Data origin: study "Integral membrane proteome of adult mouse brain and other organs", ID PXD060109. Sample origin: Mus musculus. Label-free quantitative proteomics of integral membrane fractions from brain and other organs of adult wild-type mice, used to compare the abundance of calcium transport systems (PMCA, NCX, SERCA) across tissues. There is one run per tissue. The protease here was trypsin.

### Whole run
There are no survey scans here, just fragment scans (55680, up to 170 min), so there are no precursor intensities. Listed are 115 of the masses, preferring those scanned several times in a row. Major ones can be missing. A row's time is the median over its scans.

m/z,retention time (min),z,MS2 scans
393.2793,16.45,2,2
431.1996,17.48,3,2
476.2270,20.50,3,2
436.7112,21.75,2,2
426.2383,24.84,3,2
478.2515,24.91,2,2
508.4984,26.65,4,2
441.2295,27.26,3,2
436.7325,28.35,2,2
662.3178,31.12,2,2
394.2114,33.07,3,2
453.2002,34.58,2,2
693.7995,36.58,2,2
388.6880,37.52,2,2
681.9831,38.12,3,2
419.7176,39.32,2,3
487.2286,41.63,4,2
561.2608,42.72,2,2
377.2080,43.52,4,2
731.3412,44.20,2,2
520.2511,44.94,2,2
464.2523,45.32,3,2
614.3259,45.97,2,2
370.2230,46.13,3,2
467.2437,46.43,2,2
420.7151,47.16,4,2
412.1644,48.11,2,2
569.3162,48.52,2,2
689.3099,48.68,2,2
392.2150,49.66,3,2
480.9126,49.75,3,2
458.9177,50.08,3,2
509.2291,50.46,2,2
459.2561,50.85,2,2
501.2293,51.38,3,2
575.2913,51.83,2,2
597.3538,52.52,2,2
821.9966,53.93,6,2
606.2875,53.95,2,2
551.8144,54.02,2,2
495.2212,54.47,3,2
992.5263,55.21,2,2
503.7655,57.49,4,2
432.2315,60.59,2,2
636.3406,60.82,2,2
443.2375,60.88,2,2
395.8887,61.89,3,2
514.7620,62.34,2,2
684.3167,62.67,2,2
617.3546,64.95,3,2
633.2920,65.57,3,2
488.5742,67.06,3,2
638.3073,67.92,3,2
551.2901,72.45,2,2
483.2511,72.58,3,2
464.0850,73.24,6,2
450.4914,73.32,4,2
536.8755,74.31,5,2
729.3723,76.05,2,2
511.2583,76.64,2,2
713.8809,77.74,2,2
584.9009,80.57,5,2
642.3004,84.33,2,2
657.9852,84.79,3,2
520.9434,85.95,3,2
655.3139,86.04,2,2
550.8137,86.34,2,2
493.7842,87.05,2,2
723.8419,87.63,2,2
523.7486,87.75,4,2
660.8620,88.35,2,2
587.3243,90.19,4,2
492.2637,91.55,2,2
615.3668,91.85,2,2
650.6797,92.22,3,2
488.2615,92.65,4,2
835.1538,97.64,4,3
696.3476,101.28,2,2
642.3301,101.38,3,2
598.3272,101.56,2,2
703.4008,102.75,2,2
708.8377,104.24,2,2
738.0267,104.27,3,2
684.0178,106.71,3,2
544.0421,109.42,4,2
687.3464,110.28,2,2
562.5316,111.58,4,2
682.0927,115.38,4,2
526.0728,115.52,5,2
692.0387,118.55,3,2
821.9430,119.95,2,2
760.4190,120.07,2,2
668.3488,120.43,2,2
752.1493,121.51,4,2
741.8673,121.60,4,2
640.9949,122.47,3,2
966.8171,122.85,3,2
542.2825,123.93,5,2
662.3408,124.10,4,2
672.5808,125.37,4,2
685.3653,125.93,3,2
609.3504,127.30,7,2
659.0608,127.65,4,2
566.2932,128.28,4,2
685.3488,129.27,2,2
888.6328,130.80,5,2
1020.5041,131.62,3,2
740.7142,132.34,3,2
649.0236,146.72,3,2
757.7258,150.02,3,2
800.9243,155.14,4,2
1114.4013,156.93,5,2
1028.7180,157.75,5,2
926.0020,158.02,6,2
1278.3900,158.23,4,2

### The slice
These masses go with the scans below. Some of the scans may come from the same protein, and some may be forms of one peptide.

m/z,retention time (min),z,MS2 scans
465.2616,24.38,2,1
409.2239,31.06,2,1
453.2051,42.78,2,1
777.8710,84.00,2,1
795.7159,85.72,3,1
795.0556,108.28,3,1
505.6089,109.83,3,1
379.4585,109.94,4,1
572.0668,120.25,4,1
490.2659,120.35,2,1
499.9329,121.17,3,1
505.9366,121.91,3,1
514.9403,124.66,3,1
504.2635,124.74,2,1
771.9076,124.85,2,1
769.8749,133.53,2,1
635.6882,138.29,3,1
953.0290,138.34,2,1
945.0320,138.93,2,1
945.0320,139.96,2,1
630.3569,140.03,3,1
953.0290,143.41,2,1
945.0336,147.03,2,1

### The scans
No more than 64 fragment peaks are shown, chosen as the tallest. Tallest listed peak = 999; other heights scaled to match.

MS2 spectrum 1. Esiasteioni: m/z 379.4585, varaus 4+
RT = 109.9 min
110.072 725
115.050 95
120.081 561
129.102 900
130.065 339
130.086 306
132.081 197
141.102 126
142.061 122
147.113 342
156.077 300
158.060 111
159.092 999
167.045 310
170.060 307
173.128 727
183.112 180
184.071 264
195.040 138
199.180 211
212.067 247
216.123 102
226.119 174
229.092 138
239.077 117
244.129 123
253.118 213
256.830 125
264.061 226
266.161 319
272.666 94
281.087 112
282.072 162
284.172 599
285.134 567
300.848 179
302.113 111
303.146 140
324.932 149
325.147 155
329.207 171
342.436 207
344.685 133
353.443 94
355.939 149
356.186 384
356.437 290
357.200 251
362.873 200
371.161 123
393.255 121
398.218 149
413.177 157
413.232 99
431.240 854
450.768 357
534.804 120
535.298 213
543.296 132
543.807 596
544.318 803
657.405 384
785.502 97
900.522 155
Putative peptide: NNSLWDKLIFHK (confidence 99%)
Peak identities:
imm. W: 159.092
y1-H2O: 129.102
y3: 431.240
y4: 544.318
imm. H: 110.072
y2: 284.172
y8++: 543.807
int(FH): 285.134
imm. F: 120.081
y5: 657.405
y7++: 450.768
y1: 147.113
y2-H2O: 266.161
y1-NH3: 130.086
b2-NH3: 212.067
y8-NH3++: 535.298
y8+++: 362.873
y7+++: 300.848
y5++: 329.207
y7: 900.522
int(IFH): 398.218
b2: 229.092
int(LWDK): 543.296
int(DK): 244.129
y6++: 393.255
y8-H2O++: 534.804
int(WD): 302.113
y3++: 216.123
y3-H2O: 413.232
y6: 785.502
y4++: 272.666

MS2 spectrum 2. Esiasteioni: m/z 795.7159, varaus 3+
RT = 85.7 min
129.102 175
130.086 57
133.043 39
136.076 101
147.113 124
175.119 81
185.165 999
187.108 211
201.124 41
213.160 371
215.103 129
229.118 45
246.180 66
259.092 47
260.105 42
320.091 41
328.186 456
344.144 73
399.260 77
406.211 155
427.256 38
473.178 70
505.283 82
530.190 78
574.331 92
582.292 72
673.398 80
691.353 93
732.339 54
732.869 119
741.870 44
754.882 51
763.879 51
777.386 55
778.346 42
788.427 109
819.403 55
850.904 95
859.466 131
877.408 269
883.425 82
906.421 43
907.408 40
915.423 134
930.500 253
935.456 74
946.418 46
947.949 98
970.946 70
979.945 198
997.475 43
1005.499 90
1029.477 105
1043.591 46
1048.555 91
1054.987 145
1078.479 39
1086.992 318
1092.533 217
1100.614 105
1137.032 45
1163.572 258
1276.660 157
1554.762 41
Putative peptide: LVDVEEM[Oxidation]NYLASKGEGEVC[Carbamidomethyl]VK (confidence 99%)
Peak identities:
a2: 185.165
b3: 328.186
b2: 213.160
y19++: 1086.992
y8: 877.408
y11: 1163.572
y10: 1092.533
int(VD-CO): 187.108
y17++: 979.945
y1-H2O: 129.102
y12: 1276.660
y3: 406.211
y19-CH4SO++: 1054.987
y16++: 915.423
int(VD): 215.103
y1: 147.113
y18++: 1029.477
imm. Y: 136.076
y17-CH4SO++: 947.949
y15++: 850.904
y9: 1005.499
y4: 505.283
y16-CH4SO++: 883.425
a4: 399.260
int(DVE): 344.144
y11++: 582.292
y17-H2O++: 970.946
y2: 246.180
y1-NH3: 130.086
y14++: 777.386
int(EE): 259.092
b8: 946.418
int(VE): 229.118
y18-CH4SO++: 997.475
y16-H2O++: 906.421
int(VC[Carbamidomethyl]): 260.105
int(VE-CO): 201.124
imm. C(cam): 133.043
y19-NH3++: 1078.479
b4: 427.256

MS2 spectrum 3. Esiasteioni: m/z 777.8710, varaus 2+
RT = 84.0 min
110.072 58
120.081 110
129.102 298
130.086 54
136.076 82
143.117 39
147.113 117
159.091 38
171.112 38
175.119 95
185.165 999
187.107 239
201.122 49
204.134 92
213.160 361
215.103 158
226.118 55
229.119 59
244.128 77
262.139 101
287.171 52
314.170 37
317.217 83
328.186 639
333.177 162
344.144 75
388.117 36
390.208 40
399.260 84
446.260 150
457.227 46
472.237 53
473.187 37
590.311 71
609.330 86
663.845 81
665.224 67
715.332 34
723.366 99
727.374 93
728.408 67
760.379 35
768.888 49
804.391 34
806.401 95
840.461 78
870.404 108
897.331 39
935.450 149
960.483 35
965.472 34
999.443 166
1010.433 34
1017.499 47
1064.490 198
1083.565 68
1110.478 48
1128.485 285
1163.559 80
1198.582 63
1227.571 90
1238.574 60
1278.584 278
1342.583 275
Relative to scan 2, this peptide measures about 830.40 Da lighter. Recurring here: scan 2's b2, b3 and y1. Moved by the same mass: that scan's y10 to 262.139 (y2 here), y11 to 333.177 (y3 here), y12 to 446.260 (y4 here).
Putative peptide: LVDVEEM[Oxidation]NYLAS[Formyl]K (confidence 90%)
Peak identities:
a2: 185.165
b3: 328.186
b2: 213.160
y1-H2O: 129.102
y9: 1128.485
y11-CH4SO: 1278.584
y11: 1342.583
int(VD-CO): 187.107
y9-CH4SO: 1064.490
y8: 999.443
y3: 333.177
int(VD): 215.103
y4: 446.260
y8-CH4SO: 935.450
y1: 147.113
y7: 870.404
y2: 262.139
y6: 723.366
y7-CH4SO: 806.401
y5: 609.330
imm. Y: 136.076
y10-CH4SO: 1163.559
y2-H2O: 244.128
int(DVE): 344.144
int(VE): 229.119
y1-NH3: 130.086
int(VE-CO): 201.122
y9-H2O: 1110.478
int(DVEE): 473.187
int(VDV): 314.170

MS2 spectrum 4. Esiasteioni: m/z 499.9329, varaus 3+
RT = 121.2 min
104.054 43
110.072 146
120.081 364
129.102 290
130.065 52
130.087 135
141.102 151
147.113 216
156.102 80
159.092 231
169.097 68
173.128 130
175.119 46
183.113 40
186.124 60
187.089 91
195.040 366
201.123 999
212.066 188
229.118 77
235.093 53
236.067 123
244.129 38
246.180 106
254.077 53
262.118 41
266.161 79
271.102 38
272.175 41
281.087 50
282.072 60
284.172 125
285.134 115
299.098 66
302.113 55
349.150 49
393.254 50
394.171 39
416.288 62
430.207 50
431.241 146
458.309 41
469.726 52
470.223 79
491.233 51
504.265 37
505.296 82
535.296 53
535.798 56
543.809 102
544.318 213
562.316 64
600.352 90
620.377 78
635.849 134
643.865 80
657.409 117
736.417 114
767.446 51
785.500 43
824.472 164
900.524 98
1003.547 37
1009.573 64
Putative peptide: N[Ammonia-loss]NSLWDKLIFHK (confidence 35%); or NN[Ammonia-loss]SLWDKLIFHK (confidence 35%)
Same sequence; the site is what is uncertain.
Peak identities, taking the likeliest candidate:
int(SL): 201.123
b2-NH3: 195.040
imm. F: 120.081
y1-H2O: 129.102
imm. W: 159.092
y1: 147.113
y4: 544.318
b2: 212.066
imm. H: 110.072
y3: 431.241
y1-NH3: 130.087
int(SL-CO): 173.128
y2: 284.172
y5: 657.409
int(FH): 285.134
y8++: 543.809
y7: 900.524
y9++: 600.352
y10++: 643.865
y2-H2O: 266.161
b3: 299.098
b3-NH3: 282.072
y8-NH3++ 13C: 535.798
int(WD): 302.113
y8-NH3++: 535.296
y6++: 393.254
int(WDK): 430.207
b3-H2O: 281.087
y6: 785.500
int(SL-H2O): 183.113
b4-H2O: 394.171
int(DK): 244.129
a3: 271.102

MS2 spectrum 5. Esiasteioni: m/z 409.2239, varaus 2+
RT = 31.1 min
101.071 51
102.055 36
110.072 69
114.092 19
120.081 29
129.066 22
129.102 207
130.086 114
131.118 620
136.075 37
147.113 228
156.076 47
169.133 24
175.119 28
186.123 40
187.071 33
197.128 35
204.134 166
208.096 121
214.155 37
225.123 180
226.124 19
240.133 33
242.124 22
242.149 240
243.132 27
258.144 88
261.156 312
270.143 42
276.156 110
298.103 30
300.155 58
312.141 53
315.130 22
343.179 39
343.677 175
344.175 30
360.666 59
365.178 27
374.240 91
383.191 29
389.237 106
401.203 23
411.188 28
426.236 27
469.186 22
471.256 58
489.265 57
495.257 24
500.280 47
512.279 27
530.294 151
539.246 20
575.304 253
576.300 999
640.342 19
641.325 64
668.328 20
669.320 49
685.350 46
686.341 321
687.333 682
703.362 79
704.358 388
Putative peptide: IQSS[Formyl]LGGK (confidence 90%)
Peak identities:
y6: 576.300
y7-NH3: 687.333
y7: 704.358
y7-H2O: 686.341
y3: 261.156
b2: 242.149
y1: 147.113
y1-H2O: 129.102
b2-NH3: 225.123
y7-H2O++: 343.677
y2: 204.134
y1-NH3: 130.086
y4: 374.240
y5-H2O: 471.256
y5: 489.265
imm. Q: 101.071
y2-H2O: 186.123
a2: 214.155
b2-NH3 13C: 226.124

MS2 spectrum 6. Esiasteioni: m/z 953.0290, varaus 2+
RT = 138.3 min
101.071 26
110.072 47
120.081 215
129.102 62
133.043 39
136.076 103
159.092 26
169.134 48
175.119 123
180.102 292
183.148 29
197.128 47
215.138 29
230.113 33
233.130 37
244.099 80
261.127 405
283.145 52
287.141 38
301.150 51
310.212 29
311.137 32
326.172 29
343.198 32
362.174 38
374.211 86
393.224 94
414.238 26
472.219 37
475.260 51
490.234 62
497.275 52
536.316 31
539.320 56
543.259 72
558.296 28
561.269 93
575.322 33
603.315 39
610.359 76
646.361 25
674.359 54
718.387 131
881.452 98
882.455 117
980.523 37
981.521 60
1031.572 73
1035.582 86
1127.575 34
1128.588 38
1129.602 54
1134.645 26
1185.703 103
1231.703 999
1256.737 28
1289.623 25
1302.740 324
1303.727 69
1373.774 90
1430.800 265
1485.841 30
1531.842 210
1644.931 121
Putative peptide: LM[Oxidation]ITGAAPVS[Formyl]ATVLTFLR (confidence 50%); or LM[Oxidation]ITGAAPVSAT[Formyl]VLTFLR (confidence 30%)
Same sequence; the site is what is uncertain.
Peak identities, taking the likeliest candidate:
y11: 1231.703
b2: 261.127
y12: 1302.740
y14: 1430.800
imm. F: 120.081
y15: 1531.842
y1: 175.119
y16: 1644.931
y13: 1373.774
b3: 374.211
y9: 1035.582
b7-CH4SO: 610.359
b6-CH4SO: 539.320
b7: 674.359
int(TGAA): 301.150
b4: 475.260
b2-CH4SO: 197.128
b6: 603.315
int(M[Oxidation]IT): 362.174
a2: 233.130
a6: 575.322
int(TGA): 230.113
int(ITGA): 343.198
y4: 536.316
int(IT): 215.138
b3-CH4SO: 310.212
y10: 1134.645
a7: 646.361

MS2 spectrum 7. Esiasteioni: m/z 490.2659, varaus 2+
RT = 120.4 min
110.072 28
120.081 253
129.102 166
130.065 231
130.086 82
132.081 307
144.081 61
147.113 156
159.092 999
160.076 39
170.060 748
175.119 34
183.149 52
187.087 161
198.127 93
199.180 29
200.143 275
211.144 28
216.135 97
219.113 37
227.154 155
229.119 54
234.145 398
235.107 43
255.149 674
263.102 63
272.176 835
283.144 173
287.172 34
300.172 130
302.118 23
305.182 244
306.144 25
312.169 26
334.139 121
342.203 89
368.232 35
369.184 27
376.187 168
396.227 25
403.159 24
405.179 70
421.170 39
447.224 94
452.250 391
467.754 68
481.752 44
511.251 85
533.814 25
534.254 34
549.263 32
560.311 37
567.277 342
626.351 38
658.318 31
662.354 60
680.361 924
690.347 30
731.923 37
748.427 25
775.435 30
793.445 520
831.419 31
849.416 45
Putative peptide: WLLDFASK (confidence 99%)
Peak identities:
imm. W: 159.092
y6: 680.361
a2: 272.176
y7: 793.445
y2: 234.145
y4: 452.250
y5: 567.277
imm. F: 120.081
y3: 305.182
int(LDF): 376.187
y1-H2O: 129.102
y1: 147.113
b2: 300.172
int(DFA): 334.139
y2-H2O: 216.135
int(LDFA): 447.224
int(LLD): 342.203
y1-NH3: 130.086
int(DF): 263.102
y6-H2O: 662.354
int(LD): 229.119
precursor-NH3++: 481.752
int(DF-CO): 235.107
int(DFAS): 421.170
int(FA): 219.113
y3-H2O: 287.172
y5-H2O: 549.263
y7-H2O: 775.435
int(FAS): 306.144

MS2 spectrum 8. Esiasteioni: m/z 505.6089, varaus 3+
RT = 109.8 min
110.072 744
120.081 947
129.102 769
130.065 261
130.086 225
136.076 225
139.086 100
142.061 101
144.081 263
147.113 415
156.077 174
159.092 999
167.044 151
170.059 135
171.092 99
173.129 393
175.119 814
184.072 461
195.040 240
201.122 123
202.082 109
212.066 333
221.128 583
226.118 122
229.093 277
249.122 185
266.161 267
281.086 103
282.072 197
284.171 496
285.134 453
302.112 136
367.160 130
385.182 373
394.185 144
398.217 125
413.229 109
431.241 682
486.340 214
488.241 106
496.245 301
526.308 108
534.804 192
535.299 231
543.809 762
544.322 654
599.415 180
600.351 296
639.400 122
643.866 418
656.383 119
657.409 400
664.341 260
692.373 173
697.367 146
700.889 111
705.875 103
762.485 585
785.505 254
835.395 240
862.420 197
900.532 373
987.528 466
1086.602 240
The same neutral mass as scan 1, at another charge and at about the same time. Recurring here: that scan's y1, y2, y3, y4, y5, y6, y7 and y8++.
Putative peptide: NNSLWDKLIFHK (confidence 99%)
Peak identities:
imm. W: 159.092
imm. F: 120.081
y1-H2O: 129.102
y8++: 543.809
imm. H: 110.072
y3: 431.241
y4: 544.322
y2: 284.171
int(NS-H2O): 184.072
int(FH): 285.134
y10++: 643.866
y1: 147.113
y5: 657.409
int(SL-CO): 173.129
y7: 900.532
b2-NH3: 212.066
y9++: 600.351
b2: 229.093
y2-H2O: 266.161
y6: 785.505
y8: 1086.602
y8-NH3++: 535.299
y1-NH3: 130.086
y8-H2O++: 534.804
y11-NH3++: 692.373
int(WD): 302.112
int(IFH): 398.217
int(SL): 201.122
y11++: 700.889
y3-H2O: 413.229
int(NS): 202.082

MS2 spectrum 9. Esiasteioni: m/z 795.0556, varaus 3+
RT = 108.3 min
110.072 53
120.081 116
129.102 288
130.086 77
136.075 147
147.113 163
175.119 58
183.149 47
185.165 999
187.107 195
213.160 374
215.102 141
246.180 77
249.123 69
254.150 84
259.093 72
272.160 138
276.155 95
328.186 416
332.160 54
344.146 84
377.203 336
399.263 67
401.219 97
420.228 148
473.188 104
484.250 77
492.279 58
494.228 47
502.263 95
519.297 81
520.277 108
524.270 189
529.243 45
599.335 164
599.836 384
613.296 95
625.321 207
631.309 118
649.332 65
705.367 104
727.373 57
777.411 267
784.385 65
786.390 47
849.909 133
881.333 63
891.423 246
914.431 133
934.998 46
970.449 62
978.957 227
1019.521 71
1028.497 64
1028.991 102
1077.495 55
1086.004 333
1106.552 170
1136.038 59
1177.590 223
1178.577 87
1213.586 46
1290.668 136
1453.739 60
Compared with scan 2, this peptide measures about 1.98 Da lighter. Recurring here: that scan's b2, b3, y1 and y2. Moved by the same mass, divided by the ion's charge: that scan's y15++ to 849.909, y16++ to 914.431, y17++ to 978.957, y18++ to 1028.497, y19++ to 1086.004.
Putative peptide: LVDVEEMNYLASKGEGEVC[Propionamide]VK (confidence 90%)
Peak identities:
a2: 185.165
b3: 328.186
b2: 213.160
y19++: 1086.004
y1-H2O: 129.102
y8: 891.423
y17++: 978.957
y11: 1177.590
int(VD-CO): 187.107
y10: 1106.552
y1: 147.113
y3: 420.228
imm. Y: 136.075
int(VD): 215.102
int(LAS): 272.160
y12: 1290.668
y16++: 914.431
y15++: 849.909
y5-NH3: 631.309
int(DVEE): 473.188
y6: 705.367
y18++ 13C: 1028.991
y4-NH3: 502.263
int(LAS-H2O): 254.150
int(DVE): 344.146
y4: 519.297
y2: 246.180
y1-NH3: 130.086
int(EE): 259.093
y9: 1019.521
y14++: 784.385
y18++: 1028.497
y17-NH3++: 970.449
y13: 1453.739
y13++: 727.373
y19-NH3++: 1077.495

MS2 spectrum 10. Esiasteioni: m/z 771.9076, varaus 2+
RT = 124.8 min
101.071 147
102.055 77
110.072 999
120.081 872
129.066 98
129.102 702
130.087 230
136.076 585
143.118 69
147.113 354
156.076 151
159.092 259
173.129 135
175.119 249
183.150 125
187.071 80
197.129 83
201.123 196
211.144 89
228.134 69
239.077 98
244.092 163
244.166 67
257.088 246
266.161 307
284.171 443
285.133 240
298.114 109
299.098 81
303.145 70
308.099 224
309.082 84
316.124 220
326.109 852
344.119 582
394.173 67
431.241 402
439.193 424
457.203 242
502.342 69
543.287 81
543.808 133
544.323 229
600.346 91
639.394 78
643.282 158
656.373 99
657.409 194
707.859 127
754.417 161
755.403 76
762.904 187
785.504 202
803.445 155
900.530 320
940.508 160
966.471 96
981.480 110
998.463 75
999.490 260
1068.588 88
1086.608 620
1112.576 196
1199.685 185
Compared with scan 1, this peptide measures about 28.00 Da heavier. Shared peaks include scan 1's y1, y2, y3, y4, y5, y6, y7 and y8++. Shifted by that mass: scan 1's b2 to 257.088.
Putative peptide: [Formyl]-NNSLWDKLIFHK (confidence 90%)
Peak identities:
imm. H: 110.072
imm. F: 120.081
b3-H2O: 326.109
y1-H2O: 129.102
y8: 1086.608
b3: 344.119
y2: 284.171
b4-H2O: 439.193
y3: 431.241
y1: 147.113
y7: 900.530
y2-H2O: 266.161
b8: 999.490
imm. W: 159.092
b2: 257.088
b4: 457.203
int(FH): 285.133
y1-NH3: 130.087
y4: 544.323
a3: 316.124
y6: 785.504
b9: 1112.576
int(SL): 201.123
y5: 657.409
precursor-H2O++: 762.904
y9: 1199.685
b5: 643.282
int(SL-CO): 173.129
y8++: 543.808
b8-H2O: 981.480
b2-H2O: 239.077
y9++: 600.346
y8-H2O: 1068.588
int(KLIF): 502.342

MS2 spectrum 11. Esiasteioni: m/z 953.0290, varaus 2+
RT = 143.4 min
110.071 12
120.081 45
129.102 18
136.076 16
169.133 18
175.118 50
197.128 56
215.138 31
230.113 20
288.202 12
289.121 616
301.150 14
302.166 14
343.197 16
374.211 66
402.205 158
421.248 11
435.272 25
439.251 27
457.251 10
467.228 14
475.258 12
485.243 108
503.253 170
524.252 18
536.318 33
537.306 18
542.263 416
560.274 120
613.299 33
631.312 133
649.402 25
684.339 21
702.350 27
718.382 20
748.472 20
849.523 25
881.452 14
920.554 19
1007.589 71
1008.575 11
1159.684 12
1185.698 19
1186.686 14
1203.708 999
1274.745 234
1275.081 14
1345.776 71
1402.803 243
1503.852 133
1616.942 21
Putative peptide: [Formyl]-LM[Oxidation]ITGAAPVSATVLTFLR (confidence 90%)
Peak identities:
y11: 1203.708
b2: 289.121
b5-H2O: 542.263
y14: 1402.803
y12: 1274.745
b4: 503.253
b3: 402.205
b6: 631.312
y15: 1503.852
b5: 560.274
b4-H2O: 485.243
y13: 1345.776
y9: 1007.589
a3: 374.211
int(PV): 197.128
y1: 175.118
imm. F: 120.081
y4: 536.318
b6-H2O: 613.299
int(IT): 215.138
b7: 702.350
b4-CH4SO: 439.251
y5: 649.402
y7: 849.523
y3: 435.272
y16: 1616.942
b7-H2O: 684.339
int(TGA): 230.113
y6: 748.472
y8: 920.554
y11-H2O: 1185.698
int(PV-CO): 169.133
int(ITGA): 343.197
int(TGAA): 301.150
y11-NH3: 1186.686
a4: 475.258
y2: 288.202

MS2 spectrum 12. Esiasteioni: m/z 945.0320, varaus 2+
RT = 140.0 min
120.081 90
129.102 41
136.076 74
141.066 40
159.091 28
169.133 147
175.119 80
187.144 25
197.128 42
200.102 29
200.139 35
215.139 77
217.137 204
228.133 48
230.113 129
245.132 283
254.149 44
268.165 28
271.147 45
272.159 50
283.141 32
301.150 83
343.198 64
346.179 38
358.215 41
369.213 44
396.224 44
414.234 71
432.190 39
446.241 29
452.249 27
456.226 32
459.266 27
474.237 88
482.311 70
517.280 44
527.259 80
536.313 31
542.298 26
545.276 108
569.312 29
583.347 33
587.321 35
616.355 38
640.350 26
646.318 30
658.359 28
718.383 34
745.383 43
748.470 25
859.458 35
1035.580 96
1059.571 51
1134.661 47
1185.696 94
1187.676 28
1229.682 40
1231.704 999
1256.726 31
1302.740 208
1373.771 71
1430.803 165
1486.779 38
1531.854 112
Against scan 11, the neutral mass is about 15.99 Da lighter. Recurring here: scan 11's y1, y4 and y6.
Putative peptide: LMITGAAPVS[Formyl]ATVLTFLR (confidence 55%); or LMITGAAPVSAT[Formyl]VLTFLR (confidence 30%)
Same sequence; the site is what is uncertain.
Peak identities, taking the likeliest candidate:
y11: 1231.704
b2: 245.132
y12: 1302.740
a2: 217.137
y14: 1430.803
int(PV-CO): 169.133
int(TGA): 230.113
y15: 1531.854
y9: 1035.580
imm. F: 120.081
int(TGAA): 301.150
y1: 175.119
int(IT): 215.139
y13: 1373.771
int(ITGA): 343.198
int(ITG): 272.159
y10: 1134.661
int(ITG-H2O): 254.149
int(PV): 197.128
b3: 358.215
int(MIT): 346.179
y11++: 616.355
b6: 587.321
y4: 536.313
b6-H2O: 569.312
int(GAA): 200.102
b7: 658.359
int(APV): 268.165
b4: 459.266
b7-H2O: 640.350
y6: 748.470
int(IT-CO): 187.144

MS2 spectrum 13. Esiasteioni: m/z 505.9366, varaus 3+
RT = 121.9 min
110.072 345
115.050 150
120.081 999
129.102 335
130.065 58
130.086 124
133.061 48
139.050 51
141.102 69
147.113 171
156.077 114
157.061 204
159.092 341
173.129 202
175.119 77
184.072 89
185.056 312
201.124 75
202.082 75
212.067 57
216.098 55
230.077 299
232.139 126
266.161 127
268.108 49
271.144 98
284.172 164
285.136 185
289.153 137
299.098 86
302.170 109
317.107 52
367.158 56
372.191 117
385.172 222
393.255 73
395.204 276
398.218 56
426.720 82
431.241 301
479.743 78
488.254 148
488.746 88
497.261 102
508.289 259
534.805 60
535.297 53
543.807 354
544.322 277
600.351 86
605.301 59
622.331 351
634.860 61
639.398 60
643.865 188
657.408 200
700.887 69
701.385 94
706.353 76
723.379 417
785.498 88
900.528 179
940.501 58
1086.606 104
Compared with scan 1, this peptide measures about 0.98 Da heavier. Shared peaks include scan 1's y2, y3, y4, y5, y6, y6++, y7 and y8++. Moved by the same mass: that scan's b2 to 230.077.
Putative peptide: NN[Deamidated]SLWDKLIFHK (confidence 60%); or N[Deamidated]NSLWDKLIFHK (confidence 40%)
Same sequence; the site is what is uncertain.
Peak identities, taking the likeliest candidate:
imm. F: 120.081
y8++: 543.807
imm. H: 110.072
imm. W: 159.092
y1-H2O: 129.102
y3: 431.241
b2: 230.077
y4: 544.322
int(SL-CO): 173.129
y5: 657.408
y10++: 643.865
int(FH): 285.136
y7: 900.528
y1: 147.113
y2: 284.172
y2-H2O: 266.161
y1-NH3: 130.086
y8: 1086.606
y11++: 701.385
y6: 785.498
b3-H2O: 299.098
y9++: 600.351
int(SL): 201.124
a2: 202.082
y6++: 393.255
y10-H2O++: 634.860
y8-H2O++: 534.805
b2-H2O: 212.067
int(IFH): 398.218
y8-NH3++: 535.297
b3: 317.107

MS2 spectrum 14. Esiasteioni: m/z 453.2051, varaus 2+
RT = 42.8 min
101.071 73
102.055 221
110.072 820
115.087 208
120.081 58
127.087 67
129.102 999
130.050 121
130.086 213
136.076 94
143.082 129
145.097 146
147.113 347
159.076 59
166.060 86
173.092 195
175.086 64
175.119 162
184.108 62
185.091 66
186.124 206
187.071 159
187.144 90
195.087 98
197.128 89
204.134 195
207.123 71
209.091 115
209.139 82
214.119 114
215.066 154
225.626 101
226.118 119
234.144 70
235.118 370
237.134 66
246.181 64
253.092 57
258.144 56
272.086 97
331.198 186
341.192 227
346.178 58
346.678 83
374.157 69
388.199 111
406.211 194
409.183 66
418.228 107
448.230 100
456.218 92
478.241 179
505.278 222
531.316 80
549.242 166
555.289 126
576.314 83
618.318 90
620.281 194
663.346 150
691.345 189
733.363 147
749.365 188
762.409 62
Compared with scan 2, the neutral mass is about 1479.73 Da lighter. Recurring here: that scan's y1, y2, y3 and y4.
Putative peptide: [Formyl]-GEGEVC[Carbamidomethyl]VK (confidence 85%)
Peak identities:
y1-H2O: 129.102
y1: 147.113
y4: 505.278
imm. E: 102.055
y1-NH3: 130.086
y3: 406.211
y6: 691.345
a2: 187.071
b2: 215.066
y3-H2O: 388.199
b3: 272.086
y2: 246.181
y6++: 346.178

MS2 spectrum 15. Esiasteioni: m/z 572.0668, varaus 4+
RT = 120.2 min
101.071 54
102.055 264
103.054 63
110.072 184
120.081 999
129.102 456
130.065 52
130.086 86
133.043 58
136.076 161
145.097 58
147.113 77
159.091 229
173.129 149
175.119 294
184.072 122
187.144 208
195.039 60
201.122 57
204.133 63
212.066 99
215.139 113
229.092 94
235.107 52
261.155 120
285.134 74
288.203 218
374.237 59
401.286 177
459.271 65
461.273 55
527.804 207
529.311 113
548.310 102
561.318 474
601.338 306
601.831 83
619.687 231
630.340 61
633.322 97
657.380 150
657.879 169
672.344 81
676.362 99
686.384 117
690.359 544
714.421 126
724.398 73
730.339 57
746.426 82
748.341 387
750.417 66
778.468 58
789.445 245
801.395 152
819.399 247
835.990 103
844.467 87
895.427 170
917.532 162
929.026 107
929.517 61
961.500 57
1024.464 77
Compared with scan 1, this peptide measures about 770.43 Da heavier. The peaks in common include scan 1's b2 and y1. Shifted by that mass, divided by the ion's charge: that scan's y3++ to 601.338 (y11++ here), y4++ to 657.879 (y12++ here), y5++ to 714.421 (y13++ here), y6++ to 778.468 (y14++ here), y7++ to 835.990 (y15++ here).
Putative peptide: NNSLWDKLIFHKIQSSLGGK (confidence 99%)
Peak identities:
imm. F: 120.081
y1-H2O: 129.102
y11++: 601.338
y8: 789.445
y16+++: 619.687
imm. W: 159.091
y10++: 527.804
imm. H: 110.072
y12++: 657.879
y9: 917.532
y17+++: 657.380
int(SL-CO): 173.129
y13++: 714.421
y3: 261.155
y18+++: 686.384
y16++: 929.026
y15++: 835.990
y6: 548.310
b2-NH3: 212.066
y7: 676.362
b2: 229.092
y1-NH3: 130.086
y1: 147.113
int(FH): 285.134
y19+++: 724.398
y9++: 459.271
y2: 204.133
y4: 374.237
y14++: 778.468
int(SL): 201.122
y5: 461.273
imm. Q: 101.071

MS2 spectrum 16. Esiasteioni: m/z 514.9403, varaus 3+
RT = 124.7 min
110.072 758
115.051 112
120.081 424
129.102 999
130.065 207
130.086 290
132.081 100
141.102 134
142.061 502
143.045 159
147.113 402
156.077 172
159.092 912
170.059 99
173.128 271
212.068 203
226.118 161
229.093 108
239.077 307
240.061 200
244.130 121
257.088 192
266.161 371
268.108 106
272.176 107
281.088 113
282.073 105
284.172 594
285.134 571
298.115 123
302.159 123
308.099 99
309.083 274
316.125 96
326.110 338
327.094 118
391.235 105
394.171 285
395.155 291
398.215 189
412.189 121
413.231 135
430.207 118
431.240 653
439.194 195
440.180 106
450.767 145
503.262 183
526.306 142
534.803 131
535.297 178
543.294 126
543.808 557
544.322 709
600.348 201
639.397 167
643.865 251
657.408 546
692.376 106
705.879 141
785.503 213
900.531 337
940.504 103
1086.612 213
The same neutral mass as scan 10, in a different charge state and at about the same time. Shared peaks include that scan's y3, y4, y5, y6, y7, y8, y8++ and y9++.
Putative peptide: [Formyl]-NNSLWDKLIFHK (confidence 85%)
Peak identities:
y1-H2O: 129.102
imm. W: 159.092
imm. H: 110.072
y4: 544.322
y3: 431.240
y2: 284.172
int(FH): 285.134
y8++: 543.808
y5: 657.408
imm. F: 120.081
y1: 147.113
y2-H2O: 266.161
b3-H2O: 326.110
y7: 900.531
b2-H2O: 239.077
y1-NH3: 130.086
y10++: 643.865
y6: 785.503
y8: 1086.612
y9++: 600.348
b2-NH3: 240.061
b4-H2O: 439.194
b2: 257.088
y8-NH3++: 535.297
b1: 143.045
y7++: 450.767
y3-H2O: 413.231
y8-H2O++: 534.803
int(LWDK): 543.294
int(DK): 244.130
b3-NH3: 327.094
int(WDK): 430.207
a1: 115.051
a2: 229.093
y11-NH3++: 692.376
b4-NH3: 440.180
a3: 316.125

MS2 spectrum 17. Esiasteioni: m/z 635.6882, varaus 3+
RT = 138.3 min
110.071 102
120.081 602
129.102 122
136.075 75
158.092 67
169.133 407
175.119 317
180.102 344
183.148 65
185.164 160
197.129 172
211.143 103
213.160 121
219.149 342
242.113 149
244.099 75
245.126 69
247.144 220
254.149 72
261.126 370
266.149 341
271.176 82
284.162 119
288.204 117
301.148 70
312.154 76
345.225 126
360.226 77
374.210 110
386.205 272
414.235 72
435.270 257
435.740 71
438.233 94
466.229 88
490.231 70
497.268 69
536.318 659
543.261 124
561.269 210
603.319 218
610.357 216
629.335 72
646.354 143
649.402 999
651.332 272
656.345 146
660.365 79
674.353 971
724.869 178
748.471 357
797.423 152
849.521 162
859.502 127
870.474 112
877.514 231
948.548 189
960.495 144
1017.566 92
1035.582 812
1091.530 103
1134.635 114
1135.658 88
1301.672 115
Same neutral mass as scan 11, at another charge, but 5 min earlier. A modification may sit on another residue here, which would move the fragments between the two sites. Shared peaks include that scan's y1, y2, y3, y4, y5 and y6.
Putative peptide: LM[Oxidation]ITGAAPVSAT[Formyl]VLTFLR (confidence 90%)
Peak identities:
y5: 649.402
b7: 674.353
y9: 1035.582
y4: 536.318
imm. F: 120.081
b2: 261.126
y6: 748.471
int(PVS-H2O): 266.149
y1: 175.119
y3: 435.270
y7: 877.514
b6: 603.319
b7-CH4SO: 610.357
y8: 948.548
b2-CH4SO: 197.129
int(VL-CO): 185.164
b7-H2O: 656.345
a7: 646.354
y7-H2O: 859.502
int(VL): 213.160
int(PVS): 284.162
y2: 288.204
b9: 870.474
b3: 374.210
y9-H2O: 1017.566
y2-NH3: 271.176
int(TGAA): 301.148
y1-NH3: 158.092

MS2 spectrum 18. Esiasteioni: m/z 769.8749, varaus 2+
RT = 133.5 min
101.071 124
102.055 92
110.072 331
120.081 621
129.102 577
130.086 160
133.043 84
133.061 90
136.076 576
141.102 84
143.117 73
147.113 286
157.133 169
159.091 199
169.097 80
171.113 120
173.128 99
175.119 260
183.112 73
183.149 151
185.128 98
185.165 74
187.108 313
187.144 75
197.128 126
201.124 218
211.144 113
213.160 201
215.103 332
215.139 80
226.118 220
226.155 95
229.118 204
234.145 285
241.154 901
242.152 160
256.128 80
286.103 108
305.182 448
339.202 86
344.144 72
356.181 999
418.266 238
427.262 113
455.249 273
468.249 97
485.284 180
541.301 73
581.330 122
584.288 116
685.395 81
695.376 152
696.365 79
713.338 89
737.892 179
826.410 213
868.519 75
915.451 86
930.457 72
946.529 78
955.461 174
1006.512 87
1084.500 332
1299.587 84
Putative peptide: [Formyl]-LVDVEEMNYLASK (confidence 90%)
Peak identities:
b3: 356.181
b2: 241.154
y1-H2O: 129.102
imm. Y: 136.076
y3: 305.182
int(VD): 215.103
y9: 1084.500
int(VD-CO): 187.108
y1: 147.113
y2: 234.145
b4: 455.249
y4: 418.266
int(VE-CO): 201.124
y7: 826.410
int(VE): 229.118
a2: 213.160
y8: 955.461
int(LA-CO): 157.133
y1-NH3: 130.086
y6: 695.376
y5: 581.330
b5: 584.288
int(LA): 185.128
imm. E: 102.055
b6: 713.338
int(DVE): 344.144

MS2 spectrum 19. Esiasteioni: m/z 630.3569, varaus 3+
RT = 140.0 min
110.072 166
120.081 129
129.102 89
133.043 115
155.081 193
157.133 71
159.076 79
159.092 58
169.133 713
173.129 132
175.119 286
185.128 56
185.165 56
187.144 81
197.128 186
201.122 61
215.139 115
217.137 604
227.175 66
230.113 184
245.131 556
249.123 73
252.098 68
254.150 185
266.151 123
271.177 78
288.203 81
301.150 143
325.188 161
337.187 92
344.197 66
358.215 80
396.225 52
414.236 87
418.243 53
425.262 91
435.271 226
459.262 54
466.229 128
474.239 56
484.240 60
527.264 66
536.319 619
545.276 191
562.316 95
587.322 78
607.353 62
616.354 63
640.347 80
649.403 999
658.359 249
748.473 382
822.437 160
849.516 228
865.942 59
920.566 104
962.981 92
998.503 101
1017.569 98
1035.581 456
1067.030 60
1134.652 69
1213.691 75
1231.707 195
Relative to scan 17, the neutral mass is about 15.99 Da lighter. Shared peaks include scan 17's y1, y2, y3, y4, y5, y6 and y9. Moved by the same mass: that scan's b2 to 245.131, b3 to 358.215, b6 to 587.322, b7 to 658.359.
Putative peptide: LMITGAAPVS[Formyl]ATVLTFLR (confidence 90%)
Peak identities:
y5: 649.403
int(PV-CO): 169.133
y4: 536.319
a2: 217.137
b2: 245.131
y9: 1035.581
y6: 748.473
y1: 175.119
b7: 658.359
y7: 849.516
y3: 435.271
y11: 1231.707
int(PV): 197.128
int(TGA): 230.113
int(TGAA): 301.150
int(TV-CO): 173.129
imm. F: 120.081
int(IT): 215.139
y9-H2O: 1017.569
y7++: 425.262
int(IT-CO): 187.144
y2: 288.203
b3: 358.215
b7-H2O: 640.347
int(TG): 159.076
b6: 587.322
y2-NH3: 271.177
y11-H2O: 1213.691
int(TF): 249.123
y10: 1134.652
y11++: 616.354
y11-H2O++: 607.353
int(TV): 201.122
int(PVS[Formyl]AT): 484.240
b4: 459.262
y3-NH3: 418.243

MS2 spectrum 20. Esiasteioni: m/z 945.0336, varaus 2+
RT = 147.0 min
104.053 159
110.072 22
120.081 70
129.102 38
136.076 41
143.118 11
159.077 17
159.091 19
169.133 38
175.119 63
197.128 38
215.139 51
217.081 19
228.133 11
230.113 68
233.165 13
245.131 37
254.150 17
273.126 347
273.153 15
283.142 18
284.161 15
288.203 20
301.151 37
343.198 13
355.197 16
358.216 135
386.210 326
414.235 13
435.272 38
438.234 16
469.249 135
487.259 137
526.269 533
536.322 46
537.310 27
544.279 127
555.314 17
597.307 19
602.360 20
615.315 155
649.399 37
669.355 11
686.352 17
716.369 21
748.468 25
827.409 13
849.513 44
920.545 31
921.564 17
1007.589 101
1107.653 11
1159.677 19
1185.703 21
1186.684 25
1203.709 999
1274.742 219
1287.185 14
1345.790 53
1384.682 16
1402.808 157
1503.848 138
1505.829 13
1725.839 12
The same neutral mass as scan 19, in a different charge state, but 7 min later. A modification may sit on another residue here, which would move the fragments between the two sites. Shared peaks include scan 19's y1, y2, y3, y4, y5, y6 and y7.
Putative peptide: [Formyl]-LMITGAAPVSATVLTFLR (confidence 90%)
Peak identities:
y11: 1203.709
b5-H2O: 526.269
b2: 273.126
b3: 386.210
y12: 1274.742
imm. M: 104.053
y14: 1402.808
b6: 615.315
y15: 1503.848
b4: 487.259
b4-H2O: 469.249
a3: 358.216
b5: 544.279
y9: 1007.589
imm. F: 120.081
int(TGA): 230.113
y1: 175.119
y13: 1345.790
int(IT): 215.139
y4: 536.322
y7: 849.513
int(PV-CO): 169.133
int(PV): 197.128
y3: 435.272
y5: 649.399
int(TGAA): 301.151
a2: 245.131
y8: 920.545
y11-NH3: 1186.684
y6: 748.468
y11-H2O: 1185.703
y2: 288.203
y11++: 602.360
b6-H2O: 597.307
int(TG): 159.077
int(PVSATV): 555.314
b7: 686.352
int(APVS): 355.197
int(PVS): 284.161
int(ITGA): 343.198

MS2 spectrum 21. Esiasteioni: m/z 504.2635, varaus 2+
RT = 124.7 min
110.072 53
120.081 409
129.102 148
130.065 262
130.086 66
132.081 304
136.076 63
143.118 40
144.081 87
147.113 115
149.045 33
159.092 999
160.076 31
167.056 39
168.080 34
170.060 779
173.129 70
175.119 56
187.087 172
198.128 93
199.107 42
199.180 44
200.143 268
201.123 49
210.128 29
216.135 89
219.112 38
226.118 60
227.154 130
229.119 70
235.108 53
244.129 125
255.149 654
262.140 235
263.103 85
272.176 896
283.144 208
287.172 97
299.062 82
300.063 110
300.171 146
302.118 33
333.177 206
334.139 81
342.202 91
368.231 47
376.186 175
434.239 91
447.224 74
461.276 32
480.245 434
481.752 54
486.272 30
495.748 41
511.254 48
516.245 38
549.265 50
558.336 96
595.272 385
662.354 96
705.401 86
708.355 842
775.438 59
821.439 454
Compared with scan 7, this peptide measures about 28.00 Da heavier. The peaks in common include scan 7's b2 and y1. Moved by the same mass: scan 7's y2 to 262.140, y3 to 333.177, y4 to 480.245, y5 to 595.272, y6 to 708.355.
Putative peptide: WLLDFAS[Formyl]K (confidence 90%)
Peak identities:
imm. W: 159.092
a2: 272.176
y6: 708.355
y7: 821.439
y4: 480.245
imm. F: 120.081
y5: 595.272
y2: 262.140
y3: 333.177
int(LDF): 376.186
y1-H2O: 129.102
b2: 300.171
y2-H2O: 244.129
y1: 147.113
int(LLD): 342.202
int(DF): 263.103
int(DFA): 334.139
int(LDFA): 447.224
int(LD): 229.119
y1-NH3: 130.086
int(DF-CO): 235.108
int(LD-CO): 201.123
precursor-NH3++: 495.748
int(FA): 219.112

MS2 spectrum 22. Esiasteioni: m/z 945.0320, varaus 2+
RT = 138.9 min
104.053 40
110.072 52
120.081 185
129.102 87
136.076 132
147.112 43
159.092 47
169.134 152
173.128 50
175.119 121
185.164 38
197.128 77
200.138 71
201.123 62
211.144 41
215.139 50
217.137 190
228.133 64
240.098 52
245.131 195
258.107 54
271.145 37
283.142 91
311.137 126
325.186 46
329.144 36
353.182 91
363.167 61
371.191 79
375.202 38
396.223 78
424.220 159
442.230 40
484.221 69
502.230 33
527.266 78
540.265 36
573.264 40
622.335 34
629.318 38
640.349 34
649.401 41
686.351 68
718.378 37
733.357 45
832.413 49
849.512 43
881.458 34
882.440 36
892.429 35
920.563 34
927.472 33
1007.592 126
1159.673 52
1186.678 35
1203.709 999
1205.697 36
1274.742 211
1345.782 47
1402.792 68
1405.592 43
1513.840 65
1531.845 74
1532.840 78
Same neutral mass as scan 19, in a different charge state. A modification may sit on another residue here, which would move the fragments between the two sites. The peaks in common include scan 19's b2, y1, y5 and y7.
Putative peptide: LMIT[Formyl]GAAPVSATVLTFLR (confidence 90%)
Peak identities:
y11: 1203.709
y12: 1274.742
b2: 245.131
a2: 217.137
imm. F: 120.081
int(PV-CO): 169.134
y9: 1007.592
y1: 175.119
int(IT[Formyl]GA): 371.191
y15 13C: 1532.840
int(PV): 197.128
y15: 1531.845
b7: 686.351
y14: 1402.792
y15-H2O: 1513.840
int(TV): 201.123
int(T[Formyl]GA): 258.107
int(T[Formyl]GA-H2O): 240.098
int(TV-CO): 173.128
int(LT): 215.139
y13: 1345.782
y7: 849.512
y5: 649.401
imm. M: 104.053
int(T[Formyl]GAA): 329.144
y11-NH3: 1186.678
y8: 920.563

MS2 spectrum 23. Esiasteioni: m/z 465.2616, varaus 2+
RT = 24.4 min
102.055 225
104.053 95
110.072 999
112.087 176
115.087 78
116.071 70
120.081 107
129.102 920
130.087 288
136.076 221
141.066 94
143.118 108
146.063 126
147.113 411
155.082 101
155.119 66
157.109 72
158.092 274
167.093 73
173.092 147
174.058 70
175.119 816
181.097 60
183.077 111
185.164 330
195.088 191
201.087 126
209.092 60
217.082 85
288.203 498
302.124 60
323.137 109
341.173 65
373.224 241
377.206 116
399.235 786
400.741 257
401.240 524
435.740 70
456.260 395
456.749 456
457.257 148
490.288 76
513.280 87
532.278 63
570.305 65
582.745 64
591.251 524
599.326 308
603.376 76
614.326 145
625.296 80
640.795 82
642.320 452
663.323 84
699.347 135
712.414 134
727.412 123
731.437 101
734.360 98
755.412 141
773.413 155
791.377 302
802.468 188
Putative peptide: RK[Formyl]EAELR (confidence 85%)
Peak identities:
y1: 175.119
y3-H2O: 399.235
y2: 288.203
precursor-NH3++: 456.749
b5: 642.320
precursor-H2O++: 456.260
y1-NH3: 158.092
imm. E: 102.055
imm. R-NH3: 112.087
y6: 773.413
a5: 614.326
b6: 755.412
a6: 727.412
b4: 513.280
b5-NH3: 625.296
y1-H2O: 157.109

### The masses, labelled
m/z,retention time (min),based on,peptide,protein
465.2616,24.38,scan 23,RK[Formyl]EAELR,Acsl1 (or a close relative)
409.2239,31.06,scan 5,IQSS[Formyl]LGGK,Acsl1
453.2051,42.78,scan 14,[Formyl]-GEGEVC[Carbamidomethyl]VK,Acsl1
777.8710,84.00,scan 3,LVDVEEM[Oxidation]NYLAS[Formyl]K,Acsl1
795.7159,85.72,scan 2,LVDVEEM[Oxidation]NYLASKGEGEVC[Carbamidomethyl]VK,Acsl1
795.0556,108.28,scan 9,LVDVEEMNYLASKGEGEVC[Propionamide]VK,Acsl1
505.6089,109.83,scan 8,NNSLWDKLIFHK,Acsl1
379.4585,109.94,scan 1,NNSLWDKLIFHK,Acsl1
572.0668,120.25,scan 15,NNSLWDKLIFHKIQSSLGGK,Acsl1
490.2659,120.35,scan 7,WLLDFASK,Acsl1
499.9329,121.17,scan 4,N[Ammonia-loss]NSLWDKLIFHK (only a guess),"Acsl1, if the peptide is right"
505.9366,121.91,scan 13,NN[Deamidated]SLWDKLIFHK (site uncertain),Acsl1
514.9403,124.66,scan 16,[Formyl]-NNSLWDKLIFHK,Acsl1
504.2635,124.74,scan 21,WLLDFAS[Formyl]K,Acsl1
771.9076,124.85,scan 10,[Formyl]-NNSLWDKLIFHK,Acsl1
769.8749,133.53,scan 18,[Formyl]-LVDVEEMNYLASK,Acsl1
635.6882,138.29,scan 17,LM[Oxidation]ITGAAPVSAT[Formyl]VLTFLR,Acsl1
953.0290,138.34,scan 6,LM[Oxidation]ITGAAPVS[Formyl]ATVLTFLR (uncertain),"Acsl1, if the peptide is right"
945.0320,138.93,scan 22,LMIT[Formyl]GAAPVSATVLTFLR,Acsl1
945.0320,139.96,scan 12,LMITGAAPVS[Formyl]ATVLTFLR (site uncertain),Acsl1
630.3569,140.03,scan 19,LMITGAAPVS[Formyl]ATVLTFLR,Acsl1
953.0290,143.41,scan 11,[Formyl]-LM[Oxidation]ITGAAPVSATVLTFLR,Acsl1
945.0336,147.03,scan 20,[Formyl]-LMITGAAPVSATVLTFLR,Acsl1

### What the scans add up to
- Scans 1, 2, 3, 5, 7, 8, 9, 10, 11, 12, 13, 14, 15, 16, 17, 18, 19, 20, 21, 22 and 23: 9 peptides of Long-chain-fatty-acid--CoA ligase 1 (Acsl1, P41216). These scans cover residues 389-403, 409-428, 431-448 and 492-512 of its 699 residues. 1 of the peptides could also come from a close relative. Scans 4 and 6 may belong here too.